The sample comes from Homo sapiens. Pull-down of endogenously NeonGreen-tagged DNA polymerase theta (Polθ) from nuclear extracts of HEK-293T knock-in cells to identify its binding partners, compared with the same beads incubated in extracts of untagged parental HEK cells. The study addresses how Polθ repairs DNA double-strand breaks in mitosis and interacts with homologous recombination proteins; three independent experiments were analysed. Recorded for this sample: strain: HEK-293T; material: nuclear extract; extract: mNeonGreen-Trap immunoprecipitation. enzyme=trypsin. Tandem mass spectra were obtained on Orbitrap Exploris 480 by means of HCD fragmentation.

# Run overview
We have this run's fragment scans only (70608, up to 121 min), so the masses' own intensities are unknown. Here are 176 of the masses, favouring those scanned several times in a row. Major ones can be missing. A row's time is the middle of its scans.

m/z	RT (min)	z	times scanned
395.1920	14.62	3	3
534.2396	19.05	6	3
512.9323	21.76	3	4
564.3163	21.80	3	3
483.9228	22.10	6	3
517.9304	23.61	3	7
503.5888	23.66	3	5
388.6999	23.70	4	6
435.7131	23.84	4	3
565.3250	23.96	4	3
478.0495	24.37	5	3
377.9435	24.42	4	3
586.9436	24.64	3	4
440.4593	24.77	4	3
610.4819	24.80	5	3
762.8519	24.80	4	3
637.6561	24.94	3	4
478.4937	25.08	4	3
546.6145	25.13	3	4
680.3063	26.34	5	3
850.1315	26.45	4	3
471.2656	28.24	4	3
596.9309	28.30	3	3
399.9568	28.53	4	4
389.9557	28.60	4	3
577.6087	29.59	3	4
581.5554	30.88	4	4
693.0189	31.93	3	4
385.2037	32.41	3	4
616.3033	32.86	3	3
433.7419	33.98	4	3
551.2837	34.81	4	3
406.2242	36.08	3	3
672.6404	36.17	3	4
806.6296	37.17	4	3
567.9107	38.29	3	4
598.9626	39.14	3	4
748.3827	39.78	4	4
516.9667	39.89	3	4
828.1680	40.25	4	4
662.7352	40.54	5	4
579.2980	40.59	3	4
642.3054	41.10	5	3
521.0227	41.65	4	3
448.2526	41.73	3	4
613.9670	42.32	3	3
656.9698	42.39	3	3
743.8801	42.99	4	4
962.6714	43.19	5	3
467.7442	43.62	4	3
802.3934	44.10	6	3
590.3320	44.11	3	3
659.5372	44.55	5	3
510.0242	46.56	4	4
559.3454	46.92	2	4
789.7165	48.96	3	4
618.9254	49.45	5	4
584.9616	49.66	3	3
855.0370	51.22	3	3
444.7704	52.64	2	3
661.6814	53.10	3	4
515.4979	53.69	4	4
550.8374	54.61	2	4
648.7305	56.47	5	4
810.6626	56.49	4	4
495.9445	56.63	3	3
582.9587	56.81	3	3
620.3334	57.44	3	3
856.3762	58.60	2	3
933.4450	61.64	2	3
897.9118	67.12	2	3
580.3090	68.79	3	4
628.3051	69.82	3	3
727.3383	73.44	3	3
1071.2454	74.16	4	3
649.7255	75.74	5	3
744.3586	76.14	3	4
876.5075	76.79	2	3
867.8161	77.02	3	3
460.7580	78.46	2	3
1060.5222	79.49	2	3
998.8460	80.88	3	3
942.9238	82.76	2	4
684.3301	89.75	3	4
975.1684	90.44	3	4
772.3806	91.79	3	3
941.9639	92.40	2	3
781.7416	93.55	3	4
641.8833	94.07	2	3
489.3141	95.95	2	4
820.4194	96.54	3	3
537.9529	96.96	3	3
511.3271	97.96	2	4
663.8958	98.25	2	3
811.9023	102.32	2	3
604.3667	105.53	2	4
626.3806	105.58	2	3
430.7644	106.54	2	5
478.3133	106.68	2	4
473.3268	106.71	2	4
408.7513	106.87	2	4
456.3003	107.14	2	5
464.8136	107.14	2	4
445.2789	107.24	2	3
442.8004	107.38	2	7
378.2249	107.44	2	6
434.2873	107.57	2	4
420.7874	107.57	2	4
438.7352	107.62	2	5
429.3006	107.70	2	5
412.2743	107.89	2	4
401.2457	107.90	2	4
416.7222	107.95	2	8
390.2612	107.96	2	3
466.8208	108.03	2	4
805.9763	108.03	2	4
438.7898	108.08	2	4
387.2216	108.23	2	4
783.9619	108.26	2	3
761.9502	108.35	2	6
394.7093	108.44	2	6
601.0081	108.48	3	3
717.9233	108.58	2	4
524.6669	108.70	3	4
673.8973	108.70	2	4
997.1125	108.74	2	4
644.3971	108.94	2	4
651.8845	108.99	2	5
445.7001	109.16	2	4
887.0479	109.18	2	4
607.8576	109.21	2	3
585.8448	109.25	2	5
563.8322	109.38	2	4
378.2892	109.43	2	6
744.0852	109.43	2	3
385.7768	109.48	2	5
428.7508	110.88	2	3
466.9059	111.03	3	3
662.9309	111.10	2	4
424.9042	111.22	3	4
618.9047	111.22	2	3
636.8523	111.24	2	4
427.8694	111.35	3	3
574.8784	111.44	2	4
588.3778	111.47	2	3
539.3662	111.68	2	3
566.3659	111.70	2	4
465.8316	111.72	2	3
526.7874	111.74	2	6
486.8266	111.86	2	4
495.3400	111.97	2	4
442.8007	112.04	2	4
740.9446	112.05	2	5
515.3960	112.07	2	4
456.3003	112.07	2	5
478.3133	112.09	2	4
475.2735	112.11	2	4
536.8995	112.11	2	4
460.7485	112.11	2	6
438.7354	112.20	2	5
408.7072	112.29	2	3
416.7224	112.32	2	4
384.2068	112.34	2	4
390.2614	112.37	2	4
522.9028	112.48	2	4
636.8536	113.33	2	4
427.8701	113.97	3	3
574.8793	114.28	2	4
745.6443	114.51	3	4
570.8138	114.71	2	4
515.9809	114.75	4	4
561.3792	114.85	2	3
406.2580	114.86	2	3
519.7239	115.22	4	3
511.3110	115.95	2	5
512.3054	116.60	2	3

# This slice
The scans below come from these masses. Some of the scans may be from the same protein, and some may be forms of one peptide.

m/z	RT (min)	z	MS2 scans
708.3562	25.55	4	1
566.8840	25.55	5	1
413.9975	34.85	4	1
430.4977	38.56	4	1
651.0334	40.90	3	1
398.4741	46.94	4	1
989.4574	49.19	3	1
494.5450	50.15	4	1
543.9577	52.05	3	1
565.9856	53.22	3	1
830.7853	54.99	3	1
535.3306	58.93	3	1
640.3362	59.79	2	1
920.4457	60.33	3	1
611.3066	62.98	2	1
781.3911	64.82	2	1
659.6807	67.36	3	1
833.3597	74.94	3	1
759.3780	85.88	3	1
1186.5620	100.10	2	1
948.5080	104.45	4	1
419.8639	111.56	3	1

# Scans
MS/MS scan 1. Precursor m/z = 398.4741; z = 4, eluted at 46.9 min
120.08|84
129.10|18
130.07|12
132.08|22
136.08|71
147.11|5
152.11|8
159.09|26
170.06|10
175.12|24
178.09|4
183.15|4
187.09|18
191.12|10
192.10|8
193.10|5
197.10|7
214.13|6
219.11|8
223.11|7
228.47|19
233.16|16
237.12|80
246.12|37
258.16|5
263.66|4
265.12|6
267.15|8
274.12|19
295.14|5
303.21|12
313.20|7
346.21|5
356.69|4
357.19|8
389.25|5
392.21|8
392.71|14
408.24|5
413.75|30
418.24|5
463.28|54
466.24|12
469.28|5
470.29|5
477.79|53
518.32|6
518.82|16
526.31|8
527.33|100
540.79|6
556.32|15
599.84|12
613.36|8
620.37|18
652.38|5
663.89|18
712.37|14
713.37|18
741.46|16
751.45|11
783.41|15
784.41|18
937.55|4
Ranking:
* TYSWVGRPLLDRK (99%)
From: Origin recognition complex subunit 1 (ORC1, Q13415)
Identified fragments: 147.11 (y1), 303.21 (y2), 152.11 (y2^2+), 418.24 (y3), 741.46 (y6), 477.79 (y8^2+), 527.33 (y9^2+), 620.37 (y10^2+), 663.89 (y11^2+), 265.12 (b2), 129.10 (y1-18), 469.28 (y8-17^2+), 518.32 (y9-18^2+), 518.82 (y9-17^2+), 237.12 (a2), 214.13 (GR internal), 246.12 (SW-28 internal), 274.12 (SW internal), 313.20 (VGR internal), 136.08 (imm Y), 159.09 (imm W)

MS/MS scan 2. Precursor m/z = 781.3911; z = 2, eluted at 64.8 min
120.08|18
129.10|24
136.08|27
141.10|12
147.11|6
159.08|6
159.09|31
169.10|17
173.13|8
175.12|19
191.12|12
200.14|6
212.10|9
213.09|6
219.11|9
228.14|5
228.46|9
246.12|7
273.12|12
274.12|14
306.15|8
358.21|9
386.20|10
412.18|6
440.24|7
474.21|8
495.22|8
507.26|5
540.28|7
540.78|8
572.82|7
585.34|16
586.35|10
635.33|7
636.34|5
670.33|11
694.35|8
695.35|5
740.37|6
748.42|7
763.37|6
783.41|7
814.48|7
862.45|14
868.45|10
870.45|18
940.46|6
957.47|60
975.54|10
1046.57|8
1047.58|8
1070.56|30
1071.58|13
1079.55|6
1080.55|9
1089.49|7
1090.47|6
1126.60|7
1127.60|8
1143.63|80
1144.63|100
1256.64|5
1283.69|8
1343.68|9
Ranking:
* AFSWISSLTEHQR (99%)
From: Zinc finger protein 391 (ZNF391, Q9UJN7)
Identified fragments: 175.12 (y1), 440.24 (y3), 670.33 (y5), 783.41 (y6), 870.45 (y7), 957.47 (y8), 1070.56 (y9), 1256.64 (y10), 1343.68 (y11), 219.11 (b2), 306.15 (b3), 940.46 (y8-17), 474.21 (b4-18), 191.12 (a2), 120.08 (imm F), 159.09 (imm W)
Looks chimeric with: ASNIKAPGEQTVPALNLQNAFR (3+), giving 159.08 (b2), 273.12 (b3), 386.20 (b4), 507.26 (y4), 585.34 (b6), 635.33 (y5), 748.42 (y6), 862.45 (y7), 868.45 (b9), 975.54 (y8), 1046.57 (y9), 1143.63 (y10)

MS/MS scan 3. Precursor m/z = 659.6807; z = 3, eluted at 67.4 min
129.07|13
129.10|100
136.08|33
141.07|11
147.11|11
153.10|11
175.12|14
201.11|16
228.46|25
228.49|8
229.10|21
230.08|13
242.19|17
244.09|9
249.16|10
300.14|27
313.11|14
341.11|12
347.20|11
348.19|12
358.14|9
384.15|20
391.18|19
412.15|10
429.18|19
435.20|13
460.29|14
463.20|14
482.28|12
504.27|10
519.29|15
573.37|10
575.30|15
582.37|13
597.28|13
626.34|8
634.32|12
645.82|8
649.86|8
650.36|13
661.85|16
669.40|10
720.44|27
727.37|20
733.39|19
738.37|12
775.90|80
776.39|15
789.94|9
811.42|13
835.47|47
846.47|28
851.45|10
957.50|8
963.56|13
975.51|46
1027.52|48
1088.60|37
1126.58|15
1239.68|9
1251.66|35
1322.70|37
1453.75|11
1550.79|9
Ranking:
* VRLNVSQDDVLYALKDE (99%)
From: Origin recognition complex subunit 1 (ORC1, Q13415)
Identified fragments: 391.18 (y3), 504.27 (y4), 575.30 (y5), 738.37 (y6), 851.45 (y7), 582.37 (b5), 669.40 (b6), 1027.52 (b9), 1126.58 (b10), 1239.68 (b11), 136.08 (imm Y)

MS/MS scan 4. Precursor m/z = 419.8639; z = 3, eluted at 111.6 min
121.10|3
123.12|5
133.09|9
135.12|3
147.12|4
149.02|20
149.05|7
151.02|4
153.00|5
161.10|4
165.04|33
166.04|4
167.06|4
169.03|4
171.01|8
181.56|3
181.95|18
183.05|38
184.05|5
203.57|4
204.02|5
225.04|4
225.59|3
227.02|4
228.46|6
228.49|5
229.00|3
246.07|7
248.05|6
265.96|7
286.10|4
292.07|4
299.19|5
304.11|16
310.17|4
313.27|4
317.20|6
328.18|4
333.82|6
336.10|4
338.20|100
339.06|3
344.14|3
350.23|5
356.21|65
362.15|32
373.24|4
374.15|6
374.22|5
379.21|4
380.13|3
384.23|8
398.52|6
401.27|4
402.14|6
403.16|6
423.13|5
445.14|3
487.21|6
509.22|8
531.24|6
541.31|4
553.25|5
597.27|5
Ranking: no reliable match

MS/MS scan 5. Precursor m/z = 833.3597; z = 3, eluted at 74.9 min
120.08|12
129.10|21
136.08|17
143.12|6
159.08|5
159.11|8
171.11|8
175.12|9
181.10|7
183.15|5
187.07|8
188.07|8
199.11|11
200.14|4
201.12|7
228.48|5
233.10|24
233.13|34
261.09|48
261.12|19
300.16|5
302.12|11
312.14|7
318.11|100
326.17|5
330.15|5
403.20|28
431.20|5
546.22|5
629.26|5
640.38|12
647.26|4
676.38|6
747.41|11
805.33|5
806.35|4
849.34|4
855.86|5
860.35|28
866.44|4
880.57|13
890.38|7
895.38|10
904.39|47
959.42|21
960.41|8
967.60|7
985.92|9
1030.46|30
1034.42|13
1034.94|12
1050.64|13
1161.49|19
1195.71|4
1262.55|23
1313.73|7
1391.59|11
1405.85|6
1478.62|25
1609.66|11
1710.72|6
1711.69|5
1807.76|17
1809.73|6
Ranking:
* MEGLPYPTMSETM[+15.9949]AVCS[-18.0106]HLGSCR (40%)
* MEGLPYPTMSETM[+15.9949]AVCSHLGS[-18.0106]CR (40%)
The site of the modification is ambiguous.
From: Origin recognition complex subunit 1 (ORC1, Q13415), if the peptide is right
Identified fragments (best match): 175.12 (y1), 1161.49 (y11), 1262.55 (y12), 1391.59 (y13), 1478.62 (y14), 1609.66 (y15), 805.33 (y15^2+), 1710.72 (y16), 855.86 (y16^2+), 1807.76 (y17), 904.39 (y17^2+), 985.92 (y18^2+), 261.09 (b2), 318.11 (b3), 895.38 (y17-18^2+), 233.10 (a2), 143.12 (GL-28 internal), 159.08 (EG-28 internal), 171.11 (GL internal), 181.10 (PT-18 internal), 187.07 (EG internal), 199.11 (PT internal), 233.13 (PY-28 internal), 261.12 (PY internal), 300.16 (EGL internal), 312.14 (PTM-18 internal), 330.15 (PTM internal), 546.22 (PTMSE internal), 136.08 (imm Y)

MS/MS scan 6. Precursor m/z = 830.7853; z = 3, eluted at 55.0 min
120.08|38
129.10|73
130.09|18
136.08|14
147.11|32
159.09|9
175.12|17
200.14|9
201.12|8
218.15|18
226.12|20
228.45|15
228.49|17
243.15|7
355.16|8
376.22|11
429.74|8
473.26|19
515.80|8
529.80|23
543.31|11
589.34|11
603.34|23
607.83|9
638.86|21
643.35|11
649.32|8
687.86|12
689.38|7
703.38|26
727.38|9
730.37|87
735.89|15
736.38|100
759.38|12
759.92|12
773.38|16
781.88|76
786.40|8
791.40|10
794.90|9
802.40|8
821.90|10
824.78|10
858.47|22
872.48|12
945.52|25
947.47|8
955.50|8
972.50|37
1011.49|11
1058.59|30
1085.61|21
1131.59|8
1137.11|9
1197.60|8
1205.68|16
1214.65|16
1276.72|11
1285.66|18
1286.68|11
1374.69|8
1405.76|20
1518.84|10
Ranking:
* KFRPLSSELFAELNKPQESAAK (99%)
From: Origin recognition complex subunit 1 (ORC1, Q13415)
Identified fragments: 147.11 (y1), 218.15 (y2), 376.22 (y4), 730.37 (y7), 858.47 (y8), 429.74 (y8^2+), 972.50 (y9), 1085.61 (y10), 543.31 (y10^2+), 1214.65 (y11), 607.83 (y11^2+), 1285.66 (y12), 643.35 (y12^2+), 945.52 (b8), 473.26 (b8^2+), 1058.59 (b9), 529.80 (b9^2+), 1205.68 (b10), 603.34 (b10^2+), 1276.72 (b11), 638.86 (b11^2+), 1405.76 (b12), 703.38 (b12^2+), 1518.84 (b13), 759.92 (b13^2+), 1137.11 (b20^2+), 129.10 (y1-18), 130.09 (y1-17), 200.14 (y2-18), 201.12 (y2-17), 955.50 (y9-17), 1197.60 (y11-17), 872.48 (b15-17^2+), 824.78 (precursor-18^3+), 226.12 (PQ internal), 243.15 (NK internal), 355.16 (PQE internal), 120.08 (imm F)

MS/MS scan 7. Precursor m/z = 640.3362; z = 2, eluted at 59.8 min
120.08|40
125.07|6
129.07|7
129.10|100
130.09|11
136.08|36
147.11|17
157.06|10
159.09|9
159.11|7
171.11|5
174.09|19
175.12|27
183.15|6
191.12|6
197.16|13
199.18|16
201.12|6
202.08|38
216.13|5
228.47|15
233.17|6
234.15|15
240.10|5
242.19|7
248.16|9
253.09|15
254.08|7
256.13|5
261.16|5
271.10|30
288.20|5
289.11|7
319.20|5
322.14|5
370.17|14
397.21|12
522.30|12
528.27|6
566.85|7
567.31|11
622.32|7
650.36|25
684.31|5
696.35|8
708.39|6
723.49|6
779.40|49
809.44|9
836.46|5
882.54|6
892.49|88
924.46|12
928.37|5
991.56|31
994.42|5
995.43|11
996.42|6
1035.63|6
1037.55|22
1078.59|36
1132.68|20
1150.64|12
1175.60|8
Ranking:
* NSSVLEQSFLR (99%)
From: Origin recognition complex subunit 1 (ORC1, Q13415)
Identified fragments: 175.12 (y1), 288.20 (y2), 522.30 (y4), 650.36 (y5), 779.40 (y6), 892.49 (y7), 991.56 (y8), 1078.59 (y9), 202.08 (b2), 289.11 (b3), 271.10 (b3-18), 370.17 (b4-18), 174.09 (a2), 233.17 (FL-28 internal), 261.16 (FL internal), 120.08 (imm F)
Looks chimeric with: KLLDIEGLYSK (2+), giving 147.11 (y1), 234.15 (y2), 242.19 (b2), 397.21 (y3), 567.31 (y5), 696.35 (y6), 809.44 (y7), 924.46 (y8), 1037.55 (y9), 1150.64 (y10)

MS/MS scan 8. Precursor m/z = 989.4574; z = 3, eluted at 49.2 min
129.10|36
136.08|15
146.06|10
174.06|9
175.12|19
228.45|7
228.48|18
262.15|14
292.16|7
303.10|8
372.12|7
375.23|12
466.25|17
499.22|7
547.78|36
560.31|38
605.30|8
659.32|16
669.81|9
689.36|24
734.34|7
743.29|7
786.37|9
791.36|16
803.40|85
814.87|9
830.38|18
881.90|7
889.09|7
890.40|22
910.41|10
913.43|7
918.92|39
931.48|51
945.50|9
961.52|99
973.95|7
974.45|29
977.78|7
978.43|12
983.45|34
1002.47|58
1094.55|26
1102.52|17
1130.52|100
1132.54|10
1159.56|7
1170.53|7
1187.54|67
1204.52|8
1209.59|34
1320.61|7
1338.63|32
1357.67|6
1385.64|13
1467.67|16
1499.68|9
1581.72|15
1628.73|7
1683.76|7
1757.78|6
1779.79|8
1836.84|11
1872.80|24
Ranking:
* [+42.0106]-MESLRGNTAQGPTNEEDYKNEGQLSR (99%)
From: Zinc finger protein 391 (ZNF391, Q9UJN7)
Identified fragments: 175.12 (y1), 262.15 (y2), 375.23 (y3), 560.31 (y5), 689.36 (y6), 803.40 (y7), 466.25 (y8^2+), 1094.55 (y9), 547.78 (y9^2+), 1209.59 (y10), 605.30 (y10^2+), 1338.63 (y11), 669.81 (y11^2+), 1467.67 (y12), 734.34 (y12^2+), 1581.72 (y13), 791.36 (y13^2+), 1779.79 (y15), 890.40 (y15^2+), 1836.84 (y16), 918.92 (y16^2+), 174.06 (b1), 303.10 (b2), 659.32 (b5), 830.38 (b7), 1002.47 (b9), 1130.52 (b10), 1187.54 (b11), 1385.64 (b13), 1499.68 (b14), 1628.73 (b15), 814.87 (b15^2+), 1757.78 (b16), 1872.80 (b17), 786.37 (y7-17), 1320.61 (y11-18), 881.90 (y15-17^2+), 910.41 (y16-17^2+), 973.95 (y17-18^2+), 372.12 (b3-18), 913.43 (b8-18), 1170.53 (b11-17), 146.06 (a1), 1102.52 (a10), 983.45 (precursor-18^3+), 292.16 (YK internal), 136.08 (imm Y)

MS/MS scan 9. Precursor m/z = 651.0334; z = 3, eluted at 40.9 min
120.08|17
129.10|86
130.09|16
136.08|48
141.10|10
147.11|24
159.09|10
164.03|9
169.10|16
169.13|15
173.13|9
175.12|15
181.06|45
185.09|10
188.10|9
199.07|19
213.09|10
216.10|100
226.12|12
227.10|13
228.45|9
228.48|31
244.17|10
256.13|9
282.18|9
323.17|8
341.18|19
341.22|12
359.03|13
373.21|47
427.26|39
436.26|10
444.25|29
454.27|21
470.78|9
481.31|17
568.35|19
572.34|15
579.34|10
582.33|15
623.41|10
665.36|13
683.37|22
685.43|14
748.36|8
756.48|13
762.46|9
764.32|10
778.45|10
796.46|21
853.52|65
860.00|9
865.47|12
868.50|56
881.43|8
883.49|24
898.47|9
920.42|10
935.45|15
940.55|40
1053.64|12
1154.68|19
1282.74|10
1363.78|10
Ranking:
* SQPDKLQTLSPALKAPEK (99%)
From: Origin recognition complex subunit 1 (ORC1, Q13415)
Identified fragments: 147.11 (y1), 373.21 (y3), 444.25 (y4), 572.34 (y5), 685.43 (y6), 853.52 (y8), 427.26 (y8^2+), 940.55 (y9), 470.78 (y9^2+), 1154.68 (y11), 1282.74 (y12), 762.46 (y14^2+), 868.50 (y16^2+), 579.34 (y16^3+), 216.10 (b2), 129.10 (y1-18), 130.09 (y1-17), 199.07 (b2-17), 188.10 (a2), 141.10 (PA-28 internal), 169.10 (PA internal), 185.09 (SP internal), 213.09 (PD internal), 226.12 (QP internal), 227.10 (PE internal), 256.13 (SPA internal), 282.18 (PAL internal), 454.27 (PDKL internal), 481.31 (PALKA internal), 582.33 (PDKLQ internal), 683.37 (PDKLQT internal)

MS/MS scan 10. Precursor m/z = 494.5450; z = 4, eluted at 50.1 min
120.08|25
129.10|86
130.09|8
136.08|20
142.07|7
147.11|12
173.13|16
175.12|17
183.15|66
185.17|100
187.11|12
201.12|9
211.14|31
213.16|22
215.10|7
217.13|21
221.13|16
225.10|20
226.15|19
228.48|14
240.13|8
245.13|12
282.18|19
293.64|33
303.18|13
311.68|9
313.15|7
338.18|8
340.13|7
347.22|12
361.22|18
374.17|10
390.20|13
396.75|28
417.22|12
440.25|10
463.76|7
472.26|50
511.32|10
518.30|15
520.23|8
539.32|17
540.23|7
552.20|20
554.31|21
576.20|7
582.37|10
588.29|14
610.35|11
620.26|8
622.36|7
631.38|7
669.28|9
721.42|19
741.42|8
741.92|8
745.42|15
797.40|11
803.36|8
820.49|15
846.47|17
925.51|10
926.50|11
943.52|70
Ranking:
* VIPLAPKDVVPTNLKNEK (99%)
From: Origin recognition complex subunit 1 (ORC1, Q13415)
Identified fragments: 147.11 (y1), 390.20 (y3), 518.30 (y4), 631.38 (y5), 745.42 (y6), 846.47 (y7), 943.52 (y8), 472.26 (y8^2+), 741.42 (y13^2+), 213.16 (b2), 610.35 (b17^3+), 129.10 (y1-18), 130.09 (y1-17), 925.51 (y8-18), 926.50 (y8-17), 185.17 (a2), 282.18 (PLA internal), 313.15 (PTN internal), 440.25 (PKDV internal), 539.32 (PKDVV internal), 622.36 (PLAPKD internal), 741.92 (y13^2+ iso1)

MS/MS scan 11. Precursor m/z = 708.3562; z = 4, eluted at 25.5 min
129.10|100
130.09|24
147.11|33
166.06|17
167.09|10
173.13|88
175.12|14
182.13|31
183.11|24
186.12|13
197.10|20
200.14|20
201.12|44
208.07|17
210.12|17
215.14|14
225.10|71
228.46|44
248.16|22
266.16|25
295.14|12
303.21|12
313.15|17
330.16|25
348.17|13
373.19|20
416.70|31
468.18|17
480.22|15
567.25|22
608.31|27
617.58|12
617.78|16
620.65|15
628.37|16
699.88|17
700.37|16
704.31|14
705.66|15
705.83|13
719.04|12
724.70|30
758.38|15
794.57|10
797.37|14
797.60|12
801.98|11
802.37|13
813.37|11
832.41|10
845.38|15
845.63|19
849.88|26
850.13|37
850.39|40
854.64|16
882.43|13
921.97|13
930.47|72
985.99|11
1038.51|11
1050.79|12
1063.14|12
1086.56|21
Ranking:
* SLELDTPSQPVNNHHAHSHTPVEKR (90%)
From: Inhibitor of growth protein 3 (ING3, Q9NXR8)
Identified fragments: 175.12 (y1), 303.21 (y2), 628.37 (y5), 832.41 (y14^2+), 930.47 (y16^2+), 620.65 (y16^3+), 724.70 (y19^3+), 758.38 (y20^3+), 201.12 (b2), 330.16 (b3), 921.97 (y16-17^2+), 985.99 (y17-17^2+), 183.11 (b2-18), 173.13 (a2), 295.14 (PSQ-18 internal), 313.15 (PSQ internal)

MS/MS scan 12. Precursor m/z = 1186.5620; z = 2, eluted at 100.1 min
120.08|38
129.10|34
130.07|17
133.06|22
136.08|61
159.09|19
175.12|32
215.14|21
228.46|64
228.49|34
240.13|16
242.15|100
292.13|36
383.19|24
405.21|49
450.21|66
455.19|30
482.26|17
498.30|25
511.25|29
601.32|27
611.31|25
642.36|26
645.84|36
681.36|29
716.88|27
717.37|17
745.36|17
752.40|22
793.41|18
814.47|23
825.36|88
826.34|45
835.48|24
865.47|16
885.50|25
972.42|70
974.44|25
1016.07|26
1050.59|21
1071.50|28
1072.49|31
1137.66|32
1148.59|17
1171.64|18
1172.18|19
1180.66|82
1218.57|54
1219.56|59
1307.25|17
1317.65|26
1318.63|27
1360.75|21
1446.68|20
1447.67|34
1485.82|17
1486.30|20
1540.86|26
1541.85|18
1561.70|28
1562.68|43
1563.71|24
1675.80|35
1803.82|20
Ranking:
* IQYYQLDEVFVFPYDMGSR isolated at M+2 (98%)
From: Palmitoyltransferase ZDHHC6 (ZDHHC6, Q9H6R6)
Identified fragments: 175.12 (y1), 450.21 (y4), 825.36 (y7), 972.42 (y8), 1071.50 (y9), 1218.57 (y10), 1446.68 (y12), 1561.70 (y13), 242.15 (b2), 405.21 (b3), 974.44 (y16-18^2+), 455.19 (QYY internal), 120.08 (imm F), 136.08 (imm Y), 1072.49 (y9 iso1), 1219.56 (y10 iso1), 1447.67 (y12 iso1)

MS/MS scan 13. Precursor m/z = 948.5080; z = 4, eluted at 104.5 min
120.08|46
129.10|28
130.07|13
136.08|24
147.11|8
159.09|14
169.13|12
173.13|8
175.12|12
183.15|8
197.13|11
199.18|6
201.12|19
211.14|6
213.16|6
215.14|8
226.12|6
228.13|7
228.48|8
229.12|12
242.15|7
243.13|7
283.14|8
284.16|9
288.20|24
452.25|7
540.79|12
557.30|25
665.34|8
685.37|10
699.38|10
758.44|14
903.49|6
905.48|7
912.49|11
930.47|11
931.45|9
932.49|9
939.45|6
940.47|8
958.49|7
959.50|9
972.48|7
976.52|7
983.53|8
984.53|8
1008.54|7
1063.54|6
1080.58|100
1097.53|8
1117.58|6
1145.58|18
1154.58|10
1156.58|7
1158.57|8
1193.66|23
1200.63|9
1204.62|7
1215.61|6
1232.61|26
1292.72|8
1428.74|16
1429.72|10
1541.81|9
Ranking: no reliable match

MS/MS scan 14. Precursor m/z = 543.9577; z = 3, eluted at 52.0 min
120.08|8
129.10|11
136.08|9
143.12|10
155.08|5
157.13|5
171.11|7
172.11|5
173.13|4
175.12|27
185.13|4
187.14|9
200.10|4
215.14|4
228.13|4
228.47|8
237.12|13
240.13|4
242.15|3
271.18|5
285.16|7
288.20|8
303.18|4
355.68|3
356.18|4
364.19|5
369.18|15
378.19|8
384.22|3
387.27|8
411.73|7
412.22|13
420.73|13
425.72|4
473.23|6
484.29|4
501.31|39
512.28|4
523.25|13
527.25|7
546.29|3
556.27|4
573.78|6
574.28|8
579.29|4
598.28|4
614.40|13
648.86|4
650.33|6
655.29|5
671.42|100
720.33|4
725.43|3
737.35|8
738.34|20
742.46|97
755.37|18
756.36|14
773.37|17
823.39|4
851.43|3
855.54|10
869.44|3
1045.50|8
Ranking:
* LGTVITPDTWKDGAR (90%)
From: Cysteine-rich PDZ-binding protein (CRIPT, Q9P021)
Identified fragments: 175.12 (y1), 303.18 (y3), 546.29 (y5), 1045.50 (y9), 523.25 (y9^2+), 573.78 (y10^2+), 171.11 (b2), 143.12 (a2), 574.28 (y10^2+ iso1)

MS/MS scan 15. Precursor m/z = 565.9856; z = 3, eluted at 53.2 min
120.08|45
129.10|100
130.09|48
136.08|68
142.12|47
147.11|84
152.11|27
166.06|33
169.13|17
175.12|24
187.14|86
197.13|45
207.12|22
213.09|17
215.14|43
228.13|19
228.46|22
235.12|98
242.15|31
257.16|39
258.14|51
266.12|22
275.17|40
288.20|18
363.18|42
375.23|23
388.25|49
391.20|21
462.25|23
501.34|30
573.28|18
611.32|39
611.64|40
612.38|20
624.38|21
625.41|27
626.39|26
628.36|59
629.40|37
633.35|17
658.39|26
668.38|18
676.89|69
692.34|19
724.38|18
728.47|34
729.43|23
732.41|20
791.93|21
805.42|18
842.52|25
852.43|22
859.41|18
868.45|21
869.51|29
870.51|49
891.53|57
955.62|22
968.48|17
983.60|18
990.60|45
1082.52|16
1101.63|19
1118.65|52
Ranking:
* LTEPHQVYVQILQK (99%)
From: Origin recognition complex subunit 1 (ORC1, Q13415)
Identified fragments: 147.11 (y1), 275.17 (y2), 388.25 (y3), 501.34 (y4), 629.40 (y5), 728.47 (y6), 891.53 (y7), 990.60 (y8), 1118.65 (y9), 628.36 (y10^2+), 676.89 (y11^2+), 791.93 (y13^2+), 215.14 (b2), 805.42 (b7), 968.48 (b8), 129.10 (y1-18), 130.09 (y1-17), 257.16 (y2-18), 258.14 (y2-17), 1101.63 (y9-17), 668.38 (y11-17^2+), 732.41 (y12-18^2+), 197.13 (b2-18), 187.14 (a2), 207.12 (PH-28 internal), 228.13 (QV internal), 235.12 (PH internal), 242.15 (QI internal), 266.12 (HQ internal), 363.18 (PHQ internal), 391.20 (QVY internal), 462.25 (PHQV internal), 724.38 (PHQVYV internal), 136.08 (imm Y)

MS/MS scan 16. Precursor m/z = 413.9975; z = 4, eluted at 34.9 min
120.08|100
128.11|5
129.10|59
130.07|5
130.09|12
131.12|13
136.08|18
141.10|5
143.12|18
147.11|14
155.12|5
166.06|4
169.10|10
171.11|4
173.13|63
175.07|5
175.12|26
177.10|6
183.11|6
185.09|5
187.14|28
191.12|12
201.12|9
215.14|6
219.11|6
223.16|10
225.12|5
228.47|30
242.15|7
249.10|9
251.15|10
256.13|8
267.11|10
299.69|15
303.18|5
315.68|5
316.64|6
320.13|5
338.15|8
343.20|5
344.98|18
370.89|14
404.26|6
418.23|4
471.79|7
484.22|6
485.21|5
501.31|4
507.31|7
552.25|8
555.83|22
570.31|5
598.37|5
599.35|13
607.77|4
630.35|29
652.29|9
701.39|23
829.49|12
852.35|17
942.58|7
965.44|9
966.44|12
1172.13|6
Ranking:
* LQTLSPALKAPEKTR (99%)
From: Origin recognition complex subunit 1 (ORC1, Q13415)
Identified fragments: 175.12 (y1), 404.26 (y3), 630.35 (y5), 315.68 (y5^2+), 701.39 (y6), 829.49 (y7), 942.58 (y8), 471.79 (y8^2+), 507.31 (y9^2+), 555.83 (y10^2+), 370.89 (y10^3+), 599.35 (y11^2+), 242.15 (b2), 343.20 (b3), 225.12 (b2-17), 256.13 (SPA internal)

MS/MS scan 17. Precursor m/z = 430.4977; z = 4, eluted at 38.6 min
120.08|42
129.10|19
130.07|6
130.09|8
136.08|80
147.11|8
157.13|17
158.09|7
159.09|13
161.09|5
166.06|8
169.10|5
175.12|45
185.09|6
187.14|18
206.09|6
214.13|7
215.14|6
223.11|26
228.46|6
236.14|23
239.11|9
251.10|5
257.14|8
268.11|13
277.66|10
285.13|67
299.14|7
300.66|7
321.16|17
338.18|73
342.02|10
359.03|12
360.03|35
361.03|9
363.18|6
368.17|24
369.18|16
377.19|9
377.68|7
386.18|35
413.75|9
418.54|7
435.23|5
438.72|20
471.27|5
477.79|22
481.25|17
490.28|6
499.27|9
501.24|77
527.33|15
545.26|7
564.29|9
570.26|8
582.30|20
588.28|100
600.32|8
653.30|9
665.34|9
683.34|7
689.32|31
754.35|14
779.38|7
Compared with scan 1, the neutral mass is about 128.09 Da heavier. The peaks in common include scan 1's y1, y8^2+ and y9^2+.
Ranking:
* KTYSWVGRPLLDRK (60%)
From: Origin recognition complex subunit 1 (ORC1, Q13415), if the peptide is right
Identified fragments: 147.11 (y1), 477.79 (y8^2+), 527.33 (y9^2+), 129.10 (y1-18), 130.09 (y1-17), 481.25 (b8-17^2+), 136.08 (imm Y), 159.09 (imm W)
Looks chimeric with: FHTITTSYYR (3+), giving 175.12 (y1), 285.13 (b2), 338.18 (y2), 386.18 (b3), 499.27 (b4), 501.24 (y3), 588.28 (y4), 600.32 (b5), 689.32 (y5)

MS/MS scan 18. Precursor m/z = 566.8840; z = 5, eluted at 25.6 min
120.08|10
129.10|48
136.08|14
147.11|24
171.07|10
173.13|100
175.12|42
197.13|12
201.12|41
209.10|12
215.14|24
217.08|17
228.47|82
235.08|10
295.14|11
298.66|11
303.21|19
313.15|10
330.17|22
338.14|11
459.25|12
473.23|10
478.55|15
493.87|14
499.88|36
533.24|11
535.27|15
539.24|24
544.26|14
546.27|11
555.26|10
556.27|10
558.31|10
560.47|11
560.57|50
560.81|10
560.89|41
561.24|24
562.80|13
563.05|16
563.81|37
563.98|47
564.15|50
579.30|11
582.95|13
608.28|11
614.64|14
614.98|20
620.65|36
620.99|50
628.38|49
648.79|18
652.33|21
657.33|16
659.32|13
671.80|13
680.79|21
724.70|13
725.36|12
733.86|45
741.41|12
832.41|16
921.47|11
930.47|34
The same neutral mass as scan 11, in a different charge state and at about the same time. Shared peaks include scan 11's b3, y1, y2, y5, y14^2+, y16^2+, y16^3+ and y19^3+.
Ranking:
* SLELDTPSQPVNNHHAHSHTPVEKR (90%)
From: Inhibitor of growth protein 3 (ING3, Q9NXR8)
Identified fragments: 175.12 (y1), 303.21 (y2), 628.38 (y5), 832.41 (y14^2+), 930.47 (y16^2+), 620.65 (y16^3+), 724.70 (y19^3+), 201.12 (b2), 330.17 (b3), 659.32 (b6), 921.47 (y16-18^2+), 173.13 (a2), 295.14 (PSQ-18 internal), 313.15 (PSQ internal), 620.99 (y16^3+ iso1)

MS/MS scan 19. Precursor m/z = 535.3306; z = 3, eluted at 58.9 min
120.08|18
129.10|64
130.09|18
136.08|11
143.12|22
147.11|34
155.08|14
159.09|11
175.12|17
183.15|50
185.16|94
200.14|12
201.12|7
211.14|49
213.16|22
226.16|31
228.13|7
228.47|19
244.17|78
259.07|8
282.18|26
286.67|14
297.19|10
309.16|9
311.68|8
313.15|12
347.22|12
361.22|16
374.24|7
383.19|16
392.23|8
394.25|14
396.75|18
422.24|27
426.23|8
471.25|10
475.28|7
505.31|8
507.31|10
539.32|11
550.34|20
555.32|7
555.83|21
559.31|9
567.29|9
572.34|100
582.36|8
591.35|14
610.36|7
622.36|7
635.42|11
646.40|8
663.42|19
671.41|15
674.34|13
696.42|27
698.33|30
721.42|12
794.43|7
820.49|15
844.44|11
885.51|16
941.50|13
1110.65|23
Relative to scan 10, the neutral mass is about 371.18 Da lighter. Recurring here: scan 10's b2 and y1. Moved by the same mass, divided by the ion's charge: scan 10's y6 to 374.24 (y3 here), y7 to 475.28 (y4 here), y8 to 572.34 (y5 here), y8^2+ to 286.67 (y5^2+ here), y13^2+ to 555.83 (y10^2+ here).
Ranking:
* VIPLAPKDVVPTNLK (99%)
From: Origin recognition complex subunit 1 (ORC1, Q13415)
Identified fragments: 147.11 (y1), 374.24 (y3), 475.28 (y4), 572.34 (y5), 286.67 (y5^2+), 671.41 (y6), 885.51 (y8), 507.31 (y9^2+), 1110.65 (y10), 555.83 (y10^2+), 591.35 (y11^2+), 696.42 (y13^2+), 213.16 (b2), 129.10 (y1-18), 130.09 (y1-17), 555.32 (y5-17), 185.16 (a2), 282.18 (PLA internal), 297.19 (APK internal), 313.15 (PTN internal), 426.23 (PTNL internal), 539.32 (PKDVV internal), 622.36 (PLAPKD internal)
Looks chimeric with: KLPPGGIPGIDLSDPK (3+), giving 244.17 (y2), 550.34 (b6), 559.31 (y5), 663.42 (b7), 674.34 (y6), 844.44 (y8), 941.50 (y9)

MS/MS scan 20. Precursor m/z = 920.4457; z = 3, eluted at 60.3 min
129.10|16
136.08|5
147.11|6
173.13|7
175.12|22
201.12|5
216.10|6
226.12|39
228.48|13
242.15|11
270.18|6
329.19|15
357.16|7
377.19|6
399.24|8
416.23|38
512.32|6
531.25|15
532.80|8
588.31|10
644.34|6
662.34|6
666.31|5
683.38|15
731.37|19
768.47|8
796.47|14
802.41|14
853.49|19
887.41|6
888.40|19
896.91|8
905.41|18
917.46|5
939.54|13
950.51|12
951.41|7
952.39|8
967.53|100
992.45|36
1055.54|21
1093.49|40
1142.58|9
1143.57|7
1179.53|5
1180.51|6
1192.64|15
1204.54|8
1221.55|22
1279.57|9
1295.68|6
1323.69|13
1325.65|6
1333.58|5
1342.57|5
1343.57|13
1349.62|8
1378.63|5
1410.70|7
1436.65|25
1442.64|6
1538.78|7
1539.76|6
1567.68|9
Ranking:
* RLELGNLGNPQMSQQTSCASLDSPGR (99%)
From: Origin recognition complex subunit 1 (ORC1, Q13415)
Identified fragments: 175.12 (y1), 329.19 (y3), 416.23 (y4), 531.25 (y5), 644.34 (y6), 731.37 (y7), 802.41 (y8), 905.41 (y9), 992.45 (y10), 1093.49 (y11), 1221.55 (y12), 1349.62 (y13), 1436.65 (y14), 1567.68 (y15), 896.91 (y17^2+), 512.32 (b4), 683.38 (b6), 796.47 (b7), 853.49 (b8), 967.53 (b9), 532.80 (b10^2+), 1192.64 (b11), 1323.69 (b12), 662.34 (b12^2+), 1538.78 (b14), 887.41 (y9-18), 666.31 (y13-18^2+), 950.51 (b9-17), 588.31 (b11-17^2+), 768.47 (a7), 939.54 (a9), 1295.68 (a12), 173.13 (SL-28 internal), 201.12 (SL internal), 216.10 (SQ internal), 226.12 (PQ internal), 357.16 (PQM internal)

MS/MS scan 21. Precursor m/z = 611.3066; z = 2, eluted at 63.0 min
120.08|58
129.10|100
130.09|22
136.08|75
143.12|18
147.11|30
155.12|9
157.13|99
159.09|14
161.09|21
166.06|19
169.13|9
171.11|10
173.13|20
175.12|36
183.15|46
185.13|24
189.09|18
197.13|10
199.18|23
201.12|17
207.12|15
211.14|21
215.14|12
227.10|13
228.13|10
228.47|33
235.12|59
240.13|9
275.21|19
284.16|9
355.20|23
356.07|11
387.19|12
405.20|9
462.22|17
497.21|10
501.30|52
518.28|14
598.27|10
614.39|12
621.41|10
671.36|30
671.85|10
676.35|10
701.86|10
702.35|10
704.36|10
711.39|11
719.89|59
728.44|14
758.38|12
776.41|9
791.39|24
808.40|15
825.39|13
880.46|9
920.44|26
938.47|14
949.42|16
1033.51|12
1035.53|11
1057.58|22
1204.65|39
Ranking:
* TSIESWIEEK (99%)
From: Palmitoyltransferase ZDHHC6 (ZDHHC6, Q9H6R6)
Identified fragments: 147.11 (y1), 405.20 (y3), 518.28 (y4), 704.36 (y5), 791.39 (y6), 920.44 (y7), 1033.51 (y8), 189.09 (b2), 129.10 (y1-18), 130.09 (y1-17), 387.19 (y3-18), 284.16 (b3-18), 161.09 (a2), 159.09 (imm W)
Looks chimeric with: ALPLPHFDTINLPEKK (3+), giving 185.13 (b2), 275.21 (y2), 501.30 (y4), 614.39 (y5), 1057.58 (y9), 1204.65 (y10)

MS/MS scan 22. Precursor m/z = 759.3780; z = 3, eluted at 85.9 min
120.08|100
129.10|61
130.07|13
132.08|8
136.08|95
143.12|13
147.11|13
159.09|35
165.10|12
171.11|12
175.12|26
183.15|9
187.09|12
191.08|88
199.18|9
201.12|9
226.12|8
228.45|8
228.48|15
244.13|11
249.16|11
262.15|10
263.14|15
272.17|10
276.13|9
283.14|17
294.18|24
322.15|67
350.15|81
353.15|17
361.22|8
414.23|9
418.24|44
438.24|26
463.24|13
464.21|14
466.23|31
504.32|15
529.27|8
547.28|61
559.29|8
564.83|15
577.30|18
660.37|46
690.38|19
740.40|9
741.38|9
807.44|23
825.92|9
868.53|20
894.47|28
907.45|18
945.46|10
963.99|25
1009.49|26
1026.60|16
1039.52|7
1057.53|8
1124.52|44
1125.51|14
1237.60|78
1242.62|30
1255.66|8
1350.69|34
Ranking:
* YWLYGDKILDDSFIEGVSR (99%)
From: Palmitoyltransferase ZDHHC6 (ZDHHC6, Q9H6R6)
Identified fragments: 175.12 (y1), 262.15 (y2), 361.22 (y3), 418.24 (y4), 547.28 (y5), 660.37 (y6), 807.44 (y7), 894.47 (y8), 1009.49 (y9), 1124.52 (y10), 1237.60 (y11), 1350.69 (y12), 825.92 (y15^2+), 907.45 (y16^2+), 963.99 (y17^2+), 350.15 (b2), 463.24 (b3), 1039.52 (b8), 529.27 (y5-18), 322.15 (a2), 244.13 (DK internal), 414.23 (GDKI internal), 464.21 (YGDK internal), 120.08 (imm F), 136.08 (imm Y), 159.09 (imm W)

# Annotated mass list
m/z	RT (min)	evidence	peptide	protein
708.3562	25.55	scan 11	SLELDTPSQPVNNHHAHSHTPVEKR	ING3
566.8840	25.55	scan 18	SLELDTPSQPVNNHHAHSHTPVEKR	ING3
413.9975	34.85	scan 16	LQTLSPALKAPEKTR	ORC1
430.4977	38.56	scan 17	KTYSWVGRPLLDRK (uncertain)	ORC1, if the peptide is right
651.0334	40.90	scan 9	SQPDKLQTLSPALKAPEK	ORC1
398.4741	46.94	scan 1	TYSWVGRPLLDRK	ORC1
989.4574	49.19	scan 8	[+42.0106]-MESLRGNTAQGPTNEEDYKNEGQLSR	ZNF391
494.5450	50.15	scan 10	VIPLAPKDVVPTNLKNEK	ORC1
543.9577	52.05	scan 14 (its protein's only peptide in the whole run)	LGTVITPDTWKDGAR	CRIPT (rests on one peptide)
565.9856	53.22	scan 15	LTEPHQVYVQILQK	ORC1
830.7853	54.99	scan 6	KFRPLSSELFAELNKPQESAAK	ORC1
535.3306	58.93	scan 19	VIPLAPKDVVPTNLK	ORC1
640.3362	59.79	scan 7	NSSVLEQSFLR	ORC1
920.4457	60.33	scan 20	RLELGNLGNPQMSQQTSCASLDSPGR	ORC1
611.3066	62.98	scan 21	TSIESWIEEK	ZDHHC6
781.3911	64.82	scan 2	AFSWISSLTEHQR	ZNF391
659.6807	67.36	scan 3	VRLNVSQDDVLYALKDE	ORC1
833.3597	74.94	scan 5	MEGLPYPTMSETM[+15.9949]AVCS[-18.0106]HLGSCR (only a guess)	ORC1, if the peptide is right
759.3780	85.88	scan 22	YWLYGDKILDDSFIEGVSR	ZDHHC6
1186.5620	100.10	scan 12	IQYYQLDEVFVFPYDMGSR isolated at M+2	ZDHHC6
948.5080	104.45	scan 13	unknown	-
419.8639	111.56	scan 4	unknown	-

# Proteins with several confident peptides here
- Scans 1, 3, 6, 7, 9, 10, 15, 16, 19 and 20: 10 peptides of Origin recognition complex subunit 1 (ORC1, Q13415). These scans cover residues 13-25, 135-152, 164-185, 236-261, 278-297, 573-586, 769-779 and 845-861 of its 861 residues. Scans 5 and 17 may belong here too.
- Scans 2 and 8: 2 peptides of Zinc finger protein 391 (ZNF391, Q9UJN7). These scans cover residues 1-26 and 257-269 of its 358 residues.
- Scans 12, 21 and 22: 3 peptides of Palmitoyltransferase ZDHHC6 (ZDHHC6, Q9H6R6). These scans cover residues 236-245, 250-268 and 365-383 of its 413 residues.